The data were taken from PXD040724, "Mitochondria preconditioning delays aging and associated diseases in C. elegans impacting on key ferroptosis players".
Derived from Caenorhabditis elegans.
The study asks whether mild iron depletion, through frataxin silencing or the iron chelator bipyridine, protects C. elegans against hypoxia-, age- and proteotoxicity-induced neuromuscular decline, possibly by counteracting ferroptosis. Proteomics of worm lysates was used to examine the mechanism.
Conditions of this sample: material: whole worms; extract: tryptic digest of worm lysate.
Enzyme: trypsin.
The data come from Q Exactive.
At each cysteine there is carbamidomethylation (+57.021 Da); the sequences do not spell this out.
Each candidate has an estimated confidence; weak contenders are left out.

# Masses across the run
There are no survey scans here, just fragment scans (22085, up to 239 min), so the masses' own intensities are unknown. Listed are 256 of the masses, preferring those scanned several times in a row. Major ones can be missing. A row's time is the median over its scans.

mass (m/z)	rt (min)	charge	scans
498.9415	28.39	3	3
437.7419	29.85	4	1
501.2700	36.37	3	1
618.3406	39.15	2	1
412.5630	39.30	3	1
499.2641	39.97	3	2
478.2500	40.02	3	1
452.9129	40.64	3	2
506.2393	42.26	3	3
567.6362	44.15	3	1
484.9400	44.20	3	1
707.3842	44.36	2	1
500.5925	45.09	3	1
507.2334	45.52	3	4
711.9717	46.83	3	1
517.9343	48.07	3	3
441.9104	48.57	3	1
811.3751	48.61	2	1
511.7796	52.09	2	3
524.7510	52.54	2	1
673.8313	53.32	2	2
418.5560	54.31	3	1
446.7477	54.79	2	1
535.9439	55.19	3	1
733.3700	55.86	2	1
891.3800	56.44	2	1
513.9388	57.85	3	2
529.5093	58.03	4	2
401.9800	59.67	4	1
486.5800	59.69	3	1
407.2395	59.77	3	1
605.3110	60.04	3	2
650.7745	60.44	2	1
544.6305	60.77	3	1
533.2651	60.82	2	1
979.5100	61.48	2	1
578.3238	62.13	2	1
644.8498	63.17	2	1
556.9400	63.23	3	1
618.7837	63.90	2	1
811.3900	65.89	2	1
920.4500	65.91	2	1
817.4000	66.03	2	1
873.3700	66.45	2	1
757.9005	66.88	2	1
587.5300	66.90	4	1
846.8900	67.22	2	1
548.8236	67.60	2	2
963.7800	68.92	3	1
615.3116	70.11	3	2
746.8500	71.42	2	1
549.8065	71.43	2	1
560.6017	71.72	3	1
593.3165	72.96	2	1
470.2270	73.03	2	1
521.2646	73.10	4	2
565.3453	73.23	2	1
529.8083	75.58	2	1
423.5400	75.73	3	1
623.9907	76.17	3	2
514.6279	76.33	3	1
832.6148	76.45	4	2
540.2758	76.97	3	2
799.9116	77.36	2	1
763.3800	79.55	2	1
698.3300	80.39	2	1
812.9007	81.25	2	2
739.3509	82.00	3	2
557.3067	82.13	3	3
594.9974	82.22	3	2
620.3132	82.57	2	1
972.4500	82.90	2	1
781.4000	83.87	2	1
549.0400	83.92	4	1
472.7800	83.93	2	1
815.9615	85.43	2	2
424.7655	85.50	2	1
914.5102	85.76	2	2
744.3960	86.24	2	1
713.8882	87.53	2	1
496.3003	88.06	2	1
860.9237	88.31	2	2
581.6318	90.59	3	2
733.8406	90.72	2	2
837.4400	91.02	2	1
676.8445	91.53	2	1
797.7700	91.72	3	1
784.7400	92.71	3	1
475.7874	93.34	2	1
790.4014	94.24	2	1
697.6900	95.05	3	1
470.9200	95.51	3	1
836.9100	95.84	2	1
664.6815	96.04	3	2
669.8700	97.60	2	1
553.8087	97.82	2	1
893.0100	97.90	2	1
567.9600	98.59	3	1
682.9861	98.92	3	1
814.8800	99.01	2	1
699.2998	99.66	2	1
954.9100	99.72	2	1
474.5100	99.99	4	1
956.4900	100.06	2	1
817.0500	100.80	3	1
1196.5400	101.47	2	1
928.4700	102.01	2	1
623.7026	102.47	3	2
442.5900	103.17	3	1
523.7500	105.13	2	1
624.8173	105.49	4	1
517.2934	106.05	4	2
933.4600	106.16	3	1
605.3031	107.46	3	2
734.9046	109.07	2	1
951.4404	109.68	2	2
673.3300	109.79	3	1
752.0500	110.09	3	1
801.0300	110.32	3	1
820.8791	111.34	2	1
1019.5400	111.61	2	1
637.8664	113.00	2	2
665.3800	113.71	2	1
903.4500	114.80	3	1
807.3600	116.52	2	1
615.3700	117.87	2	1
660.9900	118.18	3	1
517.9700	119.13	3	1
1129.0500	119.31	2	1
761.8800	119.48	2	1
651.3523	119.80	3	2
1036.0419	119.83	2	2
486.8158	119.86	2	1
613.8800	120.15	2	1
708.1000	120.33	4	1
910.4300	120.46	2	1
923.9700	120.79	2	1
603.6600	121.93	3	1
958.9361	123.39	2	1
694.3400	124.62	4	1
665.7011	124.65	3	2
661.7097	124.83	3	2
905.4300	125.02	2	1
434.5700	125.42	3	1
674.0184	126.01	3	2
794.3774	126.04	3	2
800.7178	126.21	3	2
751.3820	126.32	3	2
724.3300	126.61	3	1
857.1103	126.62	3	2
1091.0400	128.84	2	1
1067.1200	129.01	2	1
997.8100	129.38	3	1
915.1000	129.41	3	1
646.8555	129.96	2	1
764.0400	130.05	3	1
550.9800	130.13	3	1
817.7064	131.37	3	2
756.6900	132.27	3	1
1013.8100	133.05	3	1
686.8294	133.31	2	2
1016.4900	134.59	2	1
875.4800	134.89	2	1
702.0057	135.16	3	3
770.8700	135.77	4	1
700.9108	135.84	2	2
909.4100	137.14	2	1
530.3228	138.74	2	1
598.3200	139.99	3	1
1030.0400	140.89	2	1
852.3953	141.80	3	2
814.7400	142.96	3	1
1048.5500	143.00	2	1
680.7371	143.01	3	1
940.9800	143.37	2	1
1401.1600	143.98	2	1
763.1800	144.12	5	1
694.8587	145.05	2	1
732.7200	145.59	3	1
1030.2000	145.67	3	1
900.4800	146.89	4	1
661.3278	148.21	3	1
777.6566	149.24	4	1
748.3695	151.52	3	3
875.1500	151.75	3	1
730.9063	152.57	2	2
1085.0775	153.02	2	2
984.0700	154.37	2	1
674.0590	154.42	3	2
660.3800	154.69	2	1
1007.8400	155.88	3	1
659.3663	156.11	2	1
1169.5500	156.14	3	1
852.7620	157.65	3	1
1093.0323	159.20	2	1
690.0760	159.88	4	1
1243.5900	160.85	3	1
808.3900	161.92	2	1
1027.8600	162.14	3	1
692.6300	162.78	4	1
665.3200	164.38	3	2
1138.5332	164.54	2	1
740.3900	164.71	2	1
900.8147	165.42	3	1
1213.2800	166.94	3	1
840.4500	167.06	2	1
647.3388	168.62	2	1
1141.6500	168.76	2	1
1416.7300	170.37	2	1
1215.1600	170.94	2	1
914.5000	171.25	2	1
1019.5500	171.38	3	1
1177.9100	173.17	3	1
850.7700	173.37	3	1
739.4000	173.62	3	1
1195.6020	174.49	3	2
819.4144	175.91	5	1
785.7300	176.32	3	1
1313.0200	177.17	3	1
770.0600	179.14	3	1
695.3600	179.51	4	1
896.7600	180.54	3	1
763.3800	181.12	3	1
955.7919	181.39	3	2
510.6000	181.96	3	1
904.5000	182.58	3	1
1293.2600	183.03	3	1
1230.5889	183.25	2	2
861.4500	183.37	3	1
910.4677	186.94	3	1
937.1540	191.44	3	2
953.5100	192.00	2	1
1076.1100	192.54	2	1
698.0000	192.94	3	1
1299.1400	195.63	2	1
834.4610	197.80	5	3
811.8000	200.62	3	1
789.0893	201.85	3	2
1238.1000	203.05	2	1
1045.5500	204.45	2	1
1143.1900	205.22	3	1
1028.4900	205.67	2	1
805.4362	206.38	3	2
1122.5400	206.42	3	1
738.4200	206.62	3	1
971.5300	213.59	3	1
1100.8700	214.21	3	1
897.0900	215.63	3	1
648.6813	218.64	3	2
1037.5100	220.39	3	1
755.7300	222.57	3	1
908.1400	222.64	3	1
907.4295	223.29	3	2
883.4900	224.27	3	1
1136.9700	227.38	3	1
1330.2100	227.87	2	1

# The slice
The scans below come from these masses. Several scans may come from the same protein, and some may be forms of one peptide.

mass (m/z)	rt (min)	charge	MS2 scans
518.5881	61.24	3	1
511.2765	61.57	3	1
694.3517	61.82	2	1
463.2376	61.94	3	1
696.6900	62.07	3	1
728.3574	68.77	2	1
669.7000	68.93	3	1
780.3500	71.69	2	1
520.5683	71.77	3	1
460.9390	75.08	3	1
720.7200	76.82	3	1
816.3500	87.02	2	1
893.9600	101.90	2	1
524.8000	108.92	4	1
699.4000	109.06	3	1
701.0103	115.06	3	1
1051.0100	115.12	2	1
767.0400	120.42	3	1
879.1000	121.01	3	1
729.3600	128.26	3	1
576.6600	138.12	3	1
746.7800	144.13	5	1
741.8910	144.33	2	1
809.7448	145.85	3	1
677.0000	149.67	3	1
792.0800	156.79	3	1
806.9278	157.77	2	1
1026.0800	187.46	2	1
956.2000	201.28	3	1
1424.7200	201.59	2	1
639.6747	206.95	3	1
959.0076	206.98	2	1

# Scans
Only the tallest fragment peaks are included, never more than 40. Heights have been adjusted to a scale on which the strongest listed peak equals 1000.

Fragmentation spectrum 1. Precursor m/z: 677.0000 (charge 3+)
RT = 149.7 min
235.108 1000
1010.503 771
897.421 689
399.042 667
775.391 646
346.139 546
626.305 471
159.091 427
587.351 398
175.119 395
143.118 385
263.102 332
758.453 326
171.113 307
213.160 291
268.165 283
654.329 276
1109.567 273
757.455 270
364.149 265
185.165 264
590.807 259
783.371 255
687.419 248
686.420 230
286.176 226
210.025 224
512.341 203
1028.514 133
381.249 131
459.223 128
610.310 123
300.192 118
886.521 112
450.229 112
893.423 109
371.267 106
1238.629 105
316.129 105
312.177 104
Potential peptides:
- DFTLWEQVLNEENVHR (prob. 0.99)
From: Probable clathrin heavy chain 1 (chc-1, P34574)
Annotation:
159.091 immonium W
175.119 y1
185.165 int VL-CO
213.160 int VL
235.108 a2
263.102 b2
312.177 y2
316.129 int WE
346.139 b3-H2O
364.149 b3
459.223 b4-H2O
610.310 y10-H2O^2+
654.329 y5
783.371 y6
897.421 y7
1010.503 y8
1109.567 y9

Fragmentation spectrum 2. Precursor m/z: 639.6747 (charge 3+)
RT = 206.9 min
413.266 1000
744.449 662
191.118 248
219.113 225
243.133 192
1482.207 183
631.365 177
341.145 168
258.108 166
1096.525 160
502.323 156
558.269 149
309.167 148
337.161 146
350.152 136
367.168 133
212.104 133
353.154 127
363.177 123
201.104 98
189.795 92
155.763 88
Potential peptides:
- AFMAADLPNELIELLEK (prob. 0.90)
From: Probable clathrin heavy chain 1 (chc-1, P34574)
Annotation:
191.118 a2
201.104 b2-H2O
219.113 b2
258.108 int AAD
341.145 int PNE
350.152 b3
502.323 y4
631.365 y5
744.449 y6

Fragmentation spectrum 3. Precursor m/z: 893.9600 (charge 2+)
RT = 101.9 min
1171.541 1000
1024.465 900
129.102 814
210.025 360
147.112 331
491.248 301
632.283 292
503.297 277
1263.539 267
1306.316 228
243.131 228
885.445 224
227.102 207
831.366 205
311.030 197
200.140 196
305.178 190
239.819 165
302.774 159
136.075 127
Potential peptides:
- KFNLLFSNGQFGESAK (prob. 0.90)
From: Probable clathrin heavy chain 1 (chc-1, P34574)
Annotation:
129.102 y1-H2O
147.112 y1
200.140 y2-H2O
305.178 y3
491.248 y5
503.297 b4
885.445 prec-NH3^2+
1024.465 y10
1171.541 y11

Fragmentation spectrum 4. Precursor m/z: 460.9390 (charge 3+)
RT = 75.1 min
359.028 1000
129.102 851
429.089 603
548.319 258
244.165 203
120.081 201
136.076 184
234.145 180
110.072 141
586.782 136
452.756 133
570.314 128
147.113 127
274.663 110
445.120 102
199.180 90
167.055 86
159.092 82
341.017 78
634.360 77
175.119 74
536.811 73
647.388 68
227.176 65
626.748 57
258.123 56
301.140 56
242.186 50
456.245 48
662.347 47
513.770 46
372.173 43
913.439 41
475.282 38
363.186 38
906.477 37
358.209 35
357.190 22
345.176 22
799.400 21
Potential peptides:
- LKLLNHWLESK (prob. 0.99)
From: Probable clathrin heavy chain 1 (chc-1, P34574)
Annotation:
110.072 immonium H
129.102 y1-H2O
147.113 y1
159.092 immonium W
234.145 y2
242.186 b2
345.176 y3-H2O
363.186 y3
513.770 y8^2+
570.314 y9^2+
634.360 y10^2+
662.347 y5
799.400 y6
913.439 y7

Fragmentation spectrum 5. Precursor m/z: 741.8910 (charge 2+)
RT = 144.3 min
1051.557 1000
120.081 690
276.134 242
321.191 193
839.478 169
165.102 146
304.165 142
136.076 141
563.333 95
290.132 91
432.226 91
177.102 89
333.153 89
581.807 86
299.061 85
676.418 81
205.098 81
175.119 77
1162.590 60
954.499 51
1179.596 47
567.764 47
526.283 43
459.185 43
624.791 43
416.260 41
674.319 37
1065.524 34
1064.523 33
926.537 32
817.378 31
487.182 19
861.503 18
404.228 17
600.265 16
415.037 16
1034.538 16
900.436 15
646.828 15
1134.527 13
Potential peptides:
- VGFQPDYLFQLR (prob. 0.99)
From: Probable clathrin heavy chain 1 (chc-1, P34574)
Annotation:
120.081 immonium F
136.076 immonium Y
175.119 y1
177.102 int GF-CO
205.098 int GF
276.134 int FQ
304.165 b3
404.228 a4
416.260 y3
432.226 b4
526.283 y8^2+
563.333 y4
581.807 y9-NH3^2+
676.418 y5
839.478 y6
954.499 y7
1034.538 y8-NH3
1051.557 y8
1162.590 y9-NH3
1179.596 y9

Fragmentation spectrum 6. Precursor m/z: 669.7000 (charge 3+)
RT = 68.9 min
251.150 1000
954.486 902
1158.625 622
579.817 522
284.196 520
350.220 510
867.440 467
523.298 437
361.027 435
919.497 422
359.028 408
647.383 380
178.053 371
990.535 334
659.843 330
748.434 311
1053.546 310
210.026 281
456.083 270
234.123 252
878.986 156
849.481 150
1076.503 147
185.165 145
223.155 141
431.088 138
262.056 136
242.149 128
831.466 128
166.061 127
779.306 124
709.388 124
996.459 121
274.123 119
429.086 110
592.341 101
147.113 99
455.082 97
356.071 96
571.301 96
Potential peptides:
- LHVIEVGTPAAGNTPFQKK (prob. 0.90)
From: Probable clathrin heavy chain 1 (chc-1, P34574)
Annotation:
147.113 y1
223.155 a2
251.150 b2
350.220 b3
571.301 y11-NH3^2+
579.817 y11^2+
592.341 b5
647.383 y5
748.434 b7
831.466 b8-H2O
849.481 b8
878.986 y17^2+
919.497 y8
990.535 y9
1158.625 y11
Likely co-fragmented peptide: LGIVSGTWPAHAK, charge 2, m/z 668.87; its peaks: b3 284.196, y5 523.298, y8 867.440, y10 1053.546

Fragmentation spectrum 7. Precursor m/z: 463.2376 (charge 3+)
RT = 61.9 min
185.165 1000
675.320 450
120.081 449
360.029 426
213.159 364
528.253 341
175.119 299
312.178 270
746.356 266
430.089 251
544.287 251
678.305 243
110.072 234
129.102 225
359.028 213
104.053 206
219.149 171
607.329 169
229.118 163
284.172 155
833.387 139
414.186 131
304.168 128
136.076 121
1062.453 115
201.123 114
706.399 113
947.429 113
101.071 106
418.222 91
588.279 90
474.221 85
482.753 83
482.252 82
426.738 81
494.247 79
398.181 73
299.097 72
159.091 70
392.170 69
Potential peptides:
- IVLDNSAFSEHR (prob. 0.99)
From: Probable clathrin heavy chain 1 (chc-1, P34574)
Annotation:
110.072 immonium H
120.081 immonium F
175.119 y1
185.165 a2
201.123 int LD-CO
213.159 b2
229.118 int LD
312.178 y2
474.221 y8^2+
528.253 y4
588.279 y10^2+
675.320 y5
746.356 y6
833.387 y7
947.429 y8
1062.453 y9
Likely co-fragmented peptide: RHEALVEQLGGIPYHK, charge 4, m/z 462.50; its peaks: y2 284.172, b4 494.247, y4 544.287, b5 607.329, b6 706.399

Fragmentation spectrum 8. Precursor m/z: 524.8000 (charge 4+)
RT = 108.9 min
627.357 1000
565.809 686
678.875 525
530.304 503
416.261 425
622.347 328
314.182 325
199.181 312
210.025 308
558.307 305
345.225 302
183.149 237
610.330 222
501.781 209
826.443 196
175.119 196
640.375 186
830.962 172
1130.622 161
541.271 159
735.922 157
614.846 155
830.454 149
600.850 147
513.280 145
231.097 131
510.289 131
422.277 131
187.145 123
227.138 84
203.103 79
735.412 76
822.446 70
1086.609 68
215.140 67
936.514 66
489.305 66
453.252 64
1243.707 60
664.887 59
Potential peptides:
- [+42.0106]-ALPIKFHEHLQLPNAGIR (prob. 0.99)
From: Probable clathrin heavy chain 1 (chc-1, P34574)
Annotation:
175.119 y1
227.138 b2
314.182 y6^2+
345.225 y3
416.261 y4
513.280 y5-NH3
530.304 y5
558.307 b9^2+
610.330 y6-NH3
614.846 b10^2+
627.357 y6
678.875 b11^2+
735.412 b12^2+
830.454 y14^2+
830.962 y14^2+ 13C

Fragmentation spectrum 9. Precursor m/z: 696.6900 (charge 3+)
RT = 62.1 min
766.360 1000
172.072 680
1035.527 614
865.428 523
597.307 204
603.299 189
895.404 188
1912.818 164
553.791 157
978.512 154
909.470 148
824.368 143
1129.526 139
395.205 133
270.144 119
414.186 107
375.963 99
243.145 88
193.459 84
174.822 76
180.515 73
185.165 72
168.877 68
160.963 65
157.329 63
Potential peptides:
- GNVPHKVVQSFAETGQFDK (prob. 0.90)
From: Probable clathrin heavy chain 1 (chc-1, P34574)
Annotation:
172.072 b2
243.145 a3
824.368 y7
895.404 y8
909.470 y16^2+
1129.526 y10
Likely co-fragmented peptide: LSSAGLVYAHYGR, charge 2, m/z 697.37; its peaks: y3 395.205, y5 603.299, y6 766.360, y7 865.428, y8 978.512

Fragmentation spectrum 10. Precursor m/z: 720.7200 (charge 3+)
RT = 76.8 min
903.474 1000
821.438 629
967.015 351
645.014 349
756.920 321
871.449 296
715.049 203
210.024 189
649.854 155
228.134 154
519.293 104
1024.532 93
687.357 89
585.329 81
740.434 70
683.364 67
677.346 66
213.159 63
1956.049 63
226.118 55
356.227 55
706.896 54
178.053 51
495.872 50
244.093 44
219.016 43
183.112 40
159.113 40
Potential peptides:
- LNKYETLELCRPVLAQGR (prob. 0.90)
From: Probable clathrin heavy chain 1 (chc-1, P34574)
Annotation:
213.159 int VL
228.134 b2
356.227 b3
519.293 b4
585.329 y10^2+
645.014 y16^3+
649.854 y11^2+
715.049 prec-NH3^3+
740.434 y7
756.920 y13^2+
821.438 y14^2+
967.015 y16^2+

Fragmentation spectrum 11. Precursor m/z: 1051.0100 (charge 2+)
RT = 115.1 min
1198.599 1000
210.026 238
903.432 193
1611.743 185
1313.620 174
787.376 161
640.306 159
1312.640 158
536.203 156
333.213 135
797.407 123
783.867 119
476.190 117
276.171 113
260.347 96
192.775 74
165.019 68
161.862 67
Potential peptides:
- FKVDGNQNPSNLFCFSVK (prob. 0.90)
From: Probable clathrin heavy chain 1 (chc-1, P34574)
Annotation:
276.171 b2
333.213 y3
640.306 y5
787.376 y6
903.432 b8
1198.599 y10
1312.640 y11
1611.743 y14

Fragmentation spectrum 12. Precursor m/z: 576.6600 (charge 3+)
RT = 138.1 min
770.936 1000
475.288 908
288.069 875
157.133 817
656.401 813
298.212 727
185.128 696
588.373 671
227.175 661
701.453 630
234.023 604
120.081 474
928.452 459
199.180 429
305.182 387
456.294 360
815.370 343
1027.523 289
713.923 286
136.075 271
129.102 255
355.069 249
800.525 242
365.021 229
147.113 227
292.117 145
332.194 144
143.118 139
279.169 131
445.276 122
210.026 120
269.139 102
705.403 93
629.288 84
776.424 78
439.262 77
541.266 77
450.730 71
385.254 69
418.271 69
Potential peptides:
- ADAENKWLVLIGISAK (prob. 0.99)
From: Probable clathrin heavy chain 1 (chc-1, P34574)
Annotation:
129.102 y1-H2O
147.113 y1
305.182 y3
418.271 y4
475.288 y5
588.373 y6
629.288 b6
701.453 y7
800.525 y8
815.370 b7
928.452 b8
1027.523 b9

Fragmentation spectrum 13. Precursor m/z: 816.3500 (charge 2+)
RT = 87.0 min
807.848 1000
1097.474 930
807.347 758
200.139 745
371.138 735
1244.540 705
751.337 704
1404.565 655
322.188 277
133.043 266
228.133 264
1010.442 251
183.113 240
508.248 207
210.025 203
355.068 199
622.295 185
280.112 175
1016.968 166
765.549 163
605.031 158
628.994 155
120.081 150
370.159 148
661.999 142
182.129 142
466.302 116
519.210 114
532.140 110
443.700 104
Potential peptides:
- QVCFSCVENGEFR (prob. 0.99)
From: Probable clathrin heavy chain 1 (chc-1, P34574)
Annotation:
120.081 immonium F
133.043 immonium C(cam)
200.139 a2
228.133 b2
322.188 y2
370.159 b3-H2O
371.138 b3-NH3
508.248 y4
622.295 y5
751.337 y6
807.347 prec-H2O^2+
807.848 prec-NH3^2+
1010.442 y8
1097.474 y9
1244.540 y10
1404.565 y11

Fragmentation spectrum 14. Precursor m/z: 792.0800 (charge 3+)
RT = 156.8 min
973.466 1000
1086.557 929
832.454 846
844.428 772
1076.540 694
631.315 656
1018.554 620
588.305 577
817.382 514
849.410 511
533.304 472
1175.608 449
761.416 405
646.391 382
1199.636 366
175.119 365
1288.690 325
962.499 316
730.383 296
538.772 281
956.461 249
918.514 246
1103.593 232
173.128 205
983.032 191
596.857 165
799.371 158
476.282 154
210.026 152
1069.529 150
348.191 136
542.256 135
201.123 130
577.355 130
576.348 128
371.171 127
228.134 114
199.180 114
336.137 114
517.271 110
Potential peptides:
- KFDVNSSAINVLIENVNNLDR (prob. 0.99)
From: Probable clathrin heavy chain 1 (chc-1, P34574)
Annotation:
175.119 y1
228.134 int IN
517.271 y4
538.772 b10^2+
588.305 b11^2+
631.315 y5
730.383 y6
844.428 y7
849.410 b8
962.499 b9
973.466 y8
1069.529 y9-NH3
1076.540 b10
1086.557 y9
1175.608 b11
1199.636 y10
1288.690 b12

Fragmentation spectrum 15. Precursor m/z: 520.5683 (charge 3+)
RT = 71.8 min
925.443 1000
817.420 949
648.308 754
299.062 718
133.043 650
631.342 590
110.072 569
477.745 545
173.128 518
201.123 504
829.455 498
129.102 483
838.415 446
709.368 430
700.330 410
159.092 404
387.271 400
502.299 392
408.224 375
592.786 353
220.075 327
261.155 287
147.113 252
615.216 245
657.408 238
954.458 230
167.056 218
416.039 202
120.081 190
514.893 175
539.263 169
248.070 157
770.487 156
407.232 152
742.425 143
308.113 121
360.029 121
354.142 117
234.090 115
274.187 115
Potential peptides:
- CSQTEHWEDLVR (prob. 0.99)
From: Probable clathrin heavy chain 1 (chc-1, P34574)
Annotation:
110.072 immonium H
133.043 a1
159.092 immonium W
220.075 a2
248.070 b2
274.187 y2
387.271 y3
477.745 y7^2+
502.299 y4
514.893 prec-NH3^3+
592.786 y9^2+
631.342 y5
648.308 y10-NH3^2+
700.330 y11^2+
817.420 y6

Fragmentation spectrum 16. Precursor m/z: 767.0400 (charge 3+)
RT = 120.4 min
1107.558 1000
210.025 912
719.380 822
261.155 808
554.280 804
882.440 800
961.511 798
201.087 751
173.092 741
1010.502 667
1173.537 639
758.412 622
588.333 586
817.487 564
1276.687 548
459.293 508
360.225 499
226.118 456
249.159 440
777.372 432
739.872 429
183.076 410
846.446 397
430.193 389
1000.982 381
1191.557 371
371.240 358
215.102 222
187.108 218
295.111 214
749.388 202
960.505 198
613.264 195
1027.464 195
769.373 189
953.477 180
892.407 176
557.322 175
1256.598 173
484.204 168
Potential peptides:
- EAVDSFIKADDPGAYMEVVNK picked at isotope +1 (prob. 0.99)
From: Probable clathrin heavy chain 1 (chc-1, P34574)
Annotation:
173.092 a2
183.076 b2-H2O
187.108 int VD-CO
201.087 b2
215.102 int VD
226.118 int PGA
261.155 y2
295.111 int YM
360.225 y3
430.193 int KADD
459.293 y4
484.204 b5-H2O
554.280 y10^2+
588.333 y5
719.380 y6
882.440 y7
953.477 y8
1010.502 y9
1107.558 y10
1173.537 b11-H2O
1191.557 b11

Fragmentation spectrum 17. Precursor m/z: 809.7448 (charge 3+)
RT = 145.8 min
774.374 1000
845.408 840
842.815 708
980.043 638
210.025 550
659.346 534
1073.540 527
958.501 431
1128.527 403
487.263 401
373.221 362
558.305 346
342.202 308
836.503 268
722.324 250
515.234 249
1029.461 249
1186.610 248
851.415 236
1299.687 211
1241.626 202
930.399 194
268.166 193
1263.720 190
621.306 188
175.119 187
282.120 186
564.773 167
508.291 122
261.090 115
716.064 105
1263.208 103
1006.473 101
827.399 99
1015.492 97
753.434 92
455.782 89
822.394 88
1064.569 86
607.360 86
Potential peptides:
- EMIGDQQQVVIIDLADTANPTR (prob. 0.99)
From: Probable clathrin heavy chain 1 (chc-1, P34574)
Annotation:
175.119 y1
261.090 b2
342.202 int IID
373.221 y3
487.263 y4
558.305 y5
659.346 y6
774.374 y7
827.399 y8-H2O
845.408 y8
930.399 b8
958.501 y9
1029.461 b9
1073.540 y10
1128.527 b10
1186.610 y11
1241.626 b11
1299.687 y12

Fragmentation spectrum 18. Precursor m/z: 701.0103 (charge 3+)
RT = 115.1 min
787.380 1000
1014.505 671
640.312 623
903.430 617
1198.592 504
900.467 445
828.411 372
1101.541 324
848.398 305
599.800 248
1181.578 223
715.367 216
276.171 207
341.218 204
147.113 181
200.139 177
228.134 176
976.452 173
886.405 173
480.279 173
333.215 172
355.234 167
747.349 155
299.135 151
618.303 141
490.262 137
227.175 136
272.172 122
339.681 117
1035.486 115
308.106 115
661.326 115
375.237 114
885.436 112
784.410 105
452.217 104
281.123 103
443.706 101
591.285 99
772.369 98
Same neutral mass as scan 11, at another charge and at about the same time. Shared peaks include scan 11's b2, b8, y3, y5, y6 and y10.
Potential peptides:
- FKVDGNQNPSNLFCFSVK (prob. 0.99)
From: Probable clathrin heavy chain 1 (chc-1, P34574)
Annotation:
147.113 y1
200.139 int NL-CO
228.134 int NL
276.171 b2
281.123 int NPS-H2O
299.135 int NPS
308.106 int FC
333.215 y3
375.237 b3
443.706 b8-NH3^2+
452.217 b8^2+
480.279 y4
490.262 b4
591.285 y10-NH3^2+
599.800 y10^2+
640.312 y5
661.326 b6
772.369 b7-NH3
787.380 y6
885.436 b8-H2O
886.405 b8-NH3
900.467 y7
903.430 b8
1014.505 y8
1101.541 y9
1181.578 y10-NH3
1198.592 y10

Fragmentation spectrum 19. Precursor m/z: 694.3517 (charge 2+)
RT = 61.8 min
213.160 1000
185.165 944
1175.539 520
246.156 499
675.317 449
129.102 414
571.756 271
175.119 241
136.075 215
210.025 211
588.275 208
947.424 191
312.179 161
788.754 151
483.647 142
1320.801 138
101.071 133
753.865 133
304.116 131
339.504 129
The same neutral mass as scan 7, in a different charge state and at about the same time. The peaks in common include that scan's b2, y1, y2, y5, y8 and y10^2+.
Potential peptides:
- IVLDNSAFSEHR (prob. 0.90)
From: Probable clathrin heavy chain 1 (chc-1, P34574)
Annotation:
175.119 y1
185.165 a2
213.160 b2
312.179 y2
588.275 y10^2+
675.317 y5
947.424 y8
1175.539 y10

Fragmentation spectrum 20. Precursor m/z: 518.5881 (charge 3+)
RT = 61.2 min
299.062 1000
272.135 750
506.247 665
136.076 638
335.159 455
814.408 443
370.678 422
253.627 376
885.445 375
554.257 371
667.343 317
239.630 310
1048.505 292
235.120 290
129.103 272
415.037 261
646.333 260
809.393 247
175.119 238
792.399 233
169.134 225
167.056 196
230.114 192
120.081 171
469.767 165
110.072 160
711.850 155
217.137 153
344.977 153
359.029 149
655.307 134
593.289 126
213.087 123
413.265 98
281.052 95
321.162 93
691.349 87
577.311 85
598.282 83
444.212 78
Potential peptides:
- RDPHYAFLSYER (prob. 0.99)
From: Probable clathrin heavy chain 1 (chc-1, P34574)
Annotation:
110.072 immonium H
120.081 immonium F
136.076 immonium Y
175.119 y1
213.087 int DP
235.120 int PH
253.627 b4^2+
272.135 b2
335.159 b5^2+
370.678 b6^2+
444.212 b7^2+
506.247 b4
554.257 y4
593.289 y9^2+
667.343 y5
814.408 y6
885.445 y7
1048.505 y8

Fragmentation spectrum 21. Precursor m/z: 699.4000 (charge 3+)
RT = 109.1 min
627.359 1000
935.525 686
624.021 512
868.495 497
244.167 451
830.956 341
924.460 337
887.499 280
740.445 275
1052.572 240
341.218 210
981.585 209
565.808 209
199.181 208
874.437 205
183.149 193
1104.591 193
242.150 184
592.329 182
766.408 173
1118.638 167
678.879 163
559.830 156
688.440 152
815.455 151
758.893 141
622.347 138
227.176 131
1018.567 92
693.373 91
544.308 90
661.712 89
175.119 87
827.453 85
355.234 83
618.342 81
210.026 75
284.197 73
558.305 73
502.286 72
The same neutral mass as scan 8, at another charge and at about the same time. Shared peaks include scan 8's b9^2+, b11^2+, y1 and y6.
Potential peptides:
- [+42.0106]-ALPIKFHEHLQLPNAGIR (prob. 0.90)
From: Probable clathrin heavy chain 1 (chc-1, P34574)
Annotation:
175.119 y1
242.150 int AGI
355.234 int LQL
558.305 b9^2+
559.830 y10^2+
624.021 y16^3+
627.359 y6
661.712 y17^3+
678.879 b11^2+
740.445 y7
766.408 y13^2+
868.495 y8
935.525 y16^2+
981.585 y9
1118.638 y10

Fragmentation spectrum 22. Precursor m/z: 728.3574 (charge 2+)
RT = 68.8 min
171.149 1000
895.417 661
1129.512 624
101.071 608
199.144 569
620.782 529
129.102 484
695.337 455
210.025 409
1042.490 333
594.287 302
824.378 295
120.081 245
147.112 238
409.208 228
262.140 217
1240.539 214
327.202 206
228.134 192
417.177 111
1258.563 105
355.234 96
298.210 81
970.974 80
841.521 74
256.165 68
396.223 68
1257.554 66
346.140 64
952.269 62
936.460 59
Relative to scan 9, this peptide measures about 632.35 Da lighter. Shared peaks include scan 9's y7, y8 and y10.
Potential peptides:
- VVQSFAETGQFDK (prob. 0.99)
From: Probable clathrin heavy chain 1 (chc-1, P34574)
Annotation:
101.071 immonium Q
120.081 immonium F
129.102 y1-H2O
147.112 y1
171.149 a2
199.144 b2
228.134 int VQ
262.140 y2
327.202 b3
396.223 b4-H2O
409.208 y3
594.287 y5
620.782 y11-NH3^2+
695.337 y6
824.378 y7
895.417 y8
1042.490 y9
1129.512 y10
1240.539 y11-NH3

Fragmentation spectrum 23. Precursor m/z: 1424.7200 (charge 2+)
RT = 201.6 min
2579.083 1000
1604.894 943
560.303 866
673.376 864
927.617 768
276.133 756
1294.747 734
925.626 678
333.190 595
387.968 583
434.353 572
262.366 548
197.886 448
Potential peptides:
- FQQCPSTGPGPSPLLQYFGILLDQGK (prob. 0.60)
From: Probable clathrin heavy chain 1 (chc-1, P34574), if the peptide is right
Annotation:
276.133 b2
560.303 y5
673.376 y6
1604.894 y14

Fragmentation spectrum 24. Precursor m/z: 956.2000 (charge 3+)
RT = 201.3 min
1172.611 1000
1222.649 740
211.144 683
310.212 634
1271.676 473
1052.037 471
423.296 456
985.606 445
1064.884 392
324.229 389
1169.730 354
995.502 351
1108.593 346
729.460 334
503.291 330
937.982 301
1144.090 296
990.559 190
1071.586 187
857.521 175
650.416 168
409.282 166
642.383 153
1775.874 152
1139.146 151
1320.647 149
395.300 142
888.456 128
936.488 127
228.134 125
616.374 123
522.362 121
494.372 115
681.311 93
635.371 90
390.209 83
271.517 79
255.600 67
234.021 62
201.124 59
Potential peptides:
- LPIVVGALLDVDCSEDAIKQLIINTR picked at isotope +1 (prob. 0.99)
From: Probable clathrin heavy chain 1 (chc-1, P34574)
Annotation:
211.144 b2
228.134 int IN
310.212 int PIV
324.229 b3
390.209 y3
395.300 a4
409.282 int PIVV
423.296 b4
494.372 a5
503.291 y4
522.362 b5
616.374 y5
650.416 b7
729.460 y6
857.521 y7
888.456 y15^2+
937.982 y16^2+
985.606 y8
995.502 y17^2+
1052.037 y18^2+
1108.593 y19^2+
1144.090 y20^2+
1169.730 y10
1172.611 y21^2+
1271.676 y23^2+
1775.874 y15

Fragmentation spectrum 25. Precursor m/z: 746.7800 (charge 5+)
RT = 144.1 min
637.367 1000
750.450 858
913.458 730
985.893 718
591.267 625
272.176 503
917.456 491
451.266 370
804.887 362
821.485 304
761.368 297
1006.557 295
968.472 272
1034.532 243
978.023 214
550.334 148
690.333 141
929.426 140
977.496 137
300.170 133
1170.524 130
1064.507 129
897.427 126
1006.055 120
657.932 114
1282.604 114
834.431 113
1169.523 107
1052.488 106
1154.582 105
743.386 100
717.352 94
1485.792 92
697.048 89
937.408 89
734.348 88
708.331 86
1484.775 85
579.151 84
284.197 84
Potential peptides:
- WLNDQKLECCEELGDLIKPHDVNTALSVYLR picked at isotope +1 (prob. 0.45)
- WLNDQKLECCEELGDLIKPHDVN[+0.9840]TALSVYLR (prob. 0.40)
The extra dalton could be deamidation or an isotope peak.
From: Probable clathrin heavy chain 1 (chc-1, P34574)
Annotation (first sequence):
272.176 a2
300.170 b2
451.266 y3
550.334 y4
579.151 int ECCE
637.367 y5
750.450 y6
821.485 y7
1006.055 y18^2+
1006.557 y18^2+ 13C
1170.524 b9-NH3
1484.775 y13

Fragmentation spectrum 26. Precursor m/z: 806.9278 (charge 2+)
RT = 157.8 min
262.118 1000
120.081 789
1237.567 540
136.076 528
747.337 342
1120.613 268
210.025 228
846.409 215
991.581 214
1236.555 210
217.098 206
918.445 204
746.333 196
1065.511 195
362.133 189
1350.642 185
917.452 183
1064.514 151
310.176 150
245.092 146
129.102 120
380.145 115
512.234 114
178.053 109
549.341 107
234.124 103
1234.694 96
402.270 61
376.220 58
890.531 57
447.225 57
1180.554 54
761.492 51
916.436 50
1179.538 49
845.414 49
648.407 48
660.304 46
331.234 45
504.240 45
Potential peptides:
- ESYIETELVFALAK (prob. 0.99)
From: Probable clathrin heavy chain 1 (chc-1, P34574)
Annotation:
120.081 immonium F
129.102 y1-H2O
136.076 immonium Y
331.234 y3
362.133 b3-H2O
380.145 b3
402.270 y4
549.341 y5
648.407 y6
761.492 y7
890.531 y8
991.581 y9
1064.514 b9
1065.511 b9 13C
1120.613 y10

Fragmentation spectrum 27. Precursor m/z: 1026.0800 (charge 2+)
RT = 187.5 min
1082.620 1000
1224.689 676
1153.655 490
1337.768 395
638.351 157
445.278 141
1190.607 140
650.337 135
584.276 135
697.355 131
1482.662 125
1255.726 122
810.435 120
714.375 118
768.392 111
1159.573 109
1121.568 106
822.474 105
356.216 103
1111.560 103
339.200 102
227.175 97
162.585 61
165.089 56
Potential peptides:
- LLEMNLLAAPAVADAILANK (prob. 0.90)
From: Probable clathrin heavy chain 1 (chc-1, P34574)
Annotation:
227.175 b2
339.200 int APAV
356.216 b3
445.278 y4
584.276 b5-NH3
697.355 b6-NH3
714.375 b6
810.435 b7-NH3
1082.620 y11
1153.655 y12
1224.689 y13
1337.768 y14

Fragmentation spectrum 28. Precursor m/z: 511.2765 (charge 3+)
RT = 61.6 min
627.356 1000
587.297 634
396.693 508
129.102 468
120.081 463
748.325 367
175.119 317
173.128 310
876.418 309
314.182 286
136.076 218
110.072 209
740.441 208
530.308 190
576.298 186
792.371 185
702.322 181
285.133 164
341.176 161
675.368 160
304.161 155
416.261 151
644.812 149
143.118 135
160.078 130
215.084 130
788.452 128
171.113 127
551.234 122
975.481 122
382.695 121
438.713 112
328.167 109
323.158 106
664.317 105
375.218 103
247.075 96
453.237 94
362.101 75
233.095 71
Against scan 8, this peptide measures about 564.36 Da lighter. The peaks in common include scan 8's y1, y4, y5, y6 and y6^2+. Shifted by that mass, divided by the ion's charge: scan 8's b11^2+ to 396.693 (b6^2+ here), b12^2+ to 453.237 (b7^2+ here).
Potential peptides:
- FHEHLQLPNAGIR (prob. 0.99)
From: Probable clathrin heavy chain 1 (chc-1, P34574)
Annotation:
110.072 immonium H
120.081 immonium F
143.118 int GI-CO
171.113 int GI
175.119 y1
285.133 b2
314.182 y6^2+
396.693 b6^2+
416.261 y4
453.237 b7^2+
530.308 y5
551.234 b4
627.356 y6
664.317 b5
740.441 y7
792.371 b6

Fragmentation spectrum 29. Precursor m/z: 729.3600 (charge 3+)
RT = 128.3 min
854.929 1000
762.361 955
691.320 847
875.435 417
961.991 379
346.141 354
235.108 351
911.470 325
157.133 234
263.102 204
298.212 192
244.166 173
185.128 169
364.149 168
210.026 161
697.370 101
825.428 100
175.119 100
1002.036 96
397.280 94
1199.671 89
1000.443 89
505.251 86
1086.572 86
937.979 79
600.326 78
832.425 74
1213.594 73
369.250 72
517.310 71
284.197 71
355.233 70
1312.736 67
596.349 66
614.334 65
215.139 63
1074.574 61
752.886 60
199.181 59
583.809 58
Potential peptides:
- DFTLWEQVLNEENVHRR picked at isotope +1 (prob. 0.90)
From: Probable clathrin heavy chain 1 (chc-1, P34574)
Annotation:
175.119 y1
235.108 a2
263.102 b2
346.141 b3-H2O
364.149 b3
583.809 y9^2+
697.370 y11^2+
752.886 y12-H2O^2+
854.929 y13^2+
911.470 y14^2+
961.991 y15^2+

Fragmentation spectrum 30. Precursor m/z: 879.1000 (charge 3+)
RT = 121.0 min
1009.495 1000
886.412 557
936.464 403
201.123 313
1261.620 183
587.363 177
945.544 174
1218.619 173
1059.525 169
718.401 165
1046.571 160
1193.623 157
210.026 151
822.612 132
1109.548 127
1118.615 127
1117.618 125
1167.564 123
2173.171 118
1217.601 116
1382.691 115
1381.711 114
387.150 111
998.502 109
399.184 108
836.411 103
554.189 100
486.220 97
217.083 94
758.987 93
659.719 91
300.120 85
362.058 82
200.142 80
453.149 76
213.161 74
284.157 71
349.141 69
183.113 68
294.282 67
Potential peptides:
- ISTDTVFVTCEYTATGGIMGINRK picked at isotope +1 (prob. 0.90)
From: Probable clathrin heavy chain 1 (chc-1, P34574)
Annotation:
183.113 b2-H2O
201.123 b2
217.083 int TD
284.157 b3-H2O
399.184 b4-H2O
554.189 int TCEY
587.363 y5
718.401 y6
886.412 y16^2+
945.544 y9
1009.495 y18^2+
1046.571 y10
1109.548 y20^2+
1117.618 y11
1118.615 y11 13C
1217.601 y22^2+
1381.711 y13

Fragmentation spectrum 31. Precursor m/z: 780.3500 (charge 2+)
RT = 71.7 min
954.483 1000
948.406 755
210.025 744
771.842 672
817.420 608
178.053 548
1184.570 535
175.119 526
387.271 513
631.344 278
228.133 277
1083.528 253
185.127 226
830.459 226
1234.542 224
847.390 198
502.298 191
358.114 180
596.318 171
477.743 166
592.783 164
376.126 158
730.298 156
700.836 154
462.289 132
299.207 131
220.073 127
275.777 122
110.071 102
The same neutral mass as scan 15, in a different charge state and at about the same time. Shared peaks include scan 15's y3, y4, y5, y6, y7^2+ and y9^2+.
Potential peptides:
- CSQTEHWEDLVR (prob. 0.99)
From: Probable clathrin heavy chain 1 (chc-1, P34574)
Annotation:
110.071 immonium H
175.119 y1
220.073 a2
358.114 b3-H2O
376.126 b3
387.271 y3
477.743 y7^2+
502.298 y4
592.783 y9^2+
631.344 y5
771.842 prec-NH3^2+
817.420 y6
954.483 y7
1083.528 y8
1184.570 y9

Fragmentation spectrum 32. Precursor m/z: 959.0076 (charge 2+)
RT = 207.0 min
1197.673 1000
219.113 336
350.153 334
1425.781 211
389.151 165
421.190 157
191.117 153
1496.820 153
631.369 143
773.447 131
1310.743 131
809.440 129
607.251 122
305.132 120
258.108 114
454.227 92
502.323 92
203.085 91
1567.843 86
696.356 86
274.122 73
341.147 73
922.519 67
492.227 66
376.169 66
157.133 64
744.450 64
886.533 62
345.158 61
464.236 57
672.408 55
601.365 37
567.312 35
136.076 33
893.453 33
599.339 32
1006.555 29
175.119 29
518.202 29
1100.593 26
Same neutral mass as scan 2, in a different charge state and at about the same time. The peaks in common include that scan's b2, b3, y4, y5 and y6.
Potential peptides:
- AFMAADLPNELIELLEK (prob. 0.99)
From: Probable clathrin heavy chain 1 (chc-1, P34574)
Annotation:
191.117 a2
203.085 int MA
219.113 b2
258.108 int AAD
274.122 int MAA
341.147 int PNE
350.153 b3
389.151 int MAAD
421.190 b4
454.227 int LPNE
492.227 b5
502.323 y4
567.312 int PNELI
599.339 y10^2+
607.251 b6
631.369 y5
696.356 int PNELIE
744.450 y6
1197.673 y10
1425.781 y12
1496.820 y13
1567.843 y14

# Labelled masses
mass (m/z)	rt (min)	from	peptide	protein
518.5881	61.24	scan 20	RDPHYAFLSYER	chc-1
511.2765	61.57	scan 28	FHEHLQLPNAGIR	chc-1
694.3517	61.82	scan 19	IVLDNSAFSEHR	chc-1
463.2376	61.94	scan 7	IVLDNSAFSEHR	chc-1
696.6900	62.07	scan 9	GNVPHKVVQSFAETGQFDK	chc-1
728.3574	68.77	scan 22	VVQSFAETGQFDK	chc-1
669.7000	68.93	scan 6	LHVIEVGTPAAGNTPFQKK	chc-1
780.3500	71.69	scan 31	CSQTEHWEDLVR	chc-1
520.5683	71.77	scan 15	CSQTEHWEDLVR	chc-1
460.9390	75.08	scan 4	LKLLNHWLESK	chc-1
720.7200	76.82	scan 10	LNKYETLELCRPVLAQGR	chc-1
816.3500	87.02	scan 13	QVCFSCVENGEFR	chc-1
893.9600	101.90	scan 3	KFNLLFSNGQFGESAK	chc-1
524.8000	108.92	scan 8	[+42.0106]-ALPIKFHEHLQLPNAGIR	chc-1
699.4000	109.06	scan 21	[+42.0106]-ALPIKFHEHLQLPNAGIR	chc-1
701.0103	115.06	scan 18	FKVDGNQNPSNLFCFSVK	chc-1
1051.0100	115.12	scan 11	FKVDGNQNPSNLFCFSVK	chc-1
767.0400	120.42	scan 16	EAVDSFIKADDPGAYMEVVNK picked at isotope +1	chc-1
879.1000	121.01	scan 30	ISTDTVFVTCEYTATGGIMGINRK picked at isotope +1	chc-1
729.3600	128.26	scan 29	DFTLWEQVLNEENVHRR picked at isotope +1	chc-1
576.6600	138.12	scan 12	ADAENKWLVLIGISAK	chc-1
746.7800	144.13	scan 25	WLNDQKLECCEELGDLIKPHDVNTALSVYLR picked at isotope +1 (uncertain)	chc-1
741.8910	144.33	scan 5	VGFQPDYLFQLR	chc-1
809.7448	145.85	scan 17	EMIGDQQQVVIIDLADTANPTR	chc-1
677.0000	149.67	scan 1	DFTLWEQVLNEENVHR	chc-1
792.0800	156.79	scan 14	KFDVNSSAINVLIENVNNLDR	chc-1
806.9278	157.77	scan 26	ESYIETELVFALAK	chc-1
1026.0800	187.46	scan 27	LLEMNLLAAPAVADAILANK	chc-1
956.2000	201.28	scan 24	LPIVVGALLDVDCSEDAIKQLIINTR picked at isotope +1	chc-1
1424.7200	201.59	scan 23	FQQCPSTGPGPSPLLQYFGILLDQGK (uncertain)	chc-1, if the peptide is right
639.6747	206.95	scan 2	AFMAADLPNELIELLEK	chc-1
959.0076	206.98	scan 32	AFMAADLPNELIELLEK	chc-1

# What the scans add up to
- Scans 1, 2, 3, 4, 5, 6, 7, 8, 9, 10, 11, 12, 13, 14, 15, 16, 17, 18, 19, 20, 21, 22, 24, 25, 26, 27, 28, 29, 30, 31 and 32: 26 peptides of Probable clathrin heavy chain 1 (chc-1, P34574). These scans cover residues 2-19, 40-61, 156-171, 202-219, 226-244, 296-319, 365-380, 425-442, 449-498, 506-517, 586-605, 814-839, 857-867, 914-925, 954-970, 996-1024, 1076-1096, 1125-1157, 1168-1181 and 1257-1269 of its 1681 residues. Scan 23 may belong here too.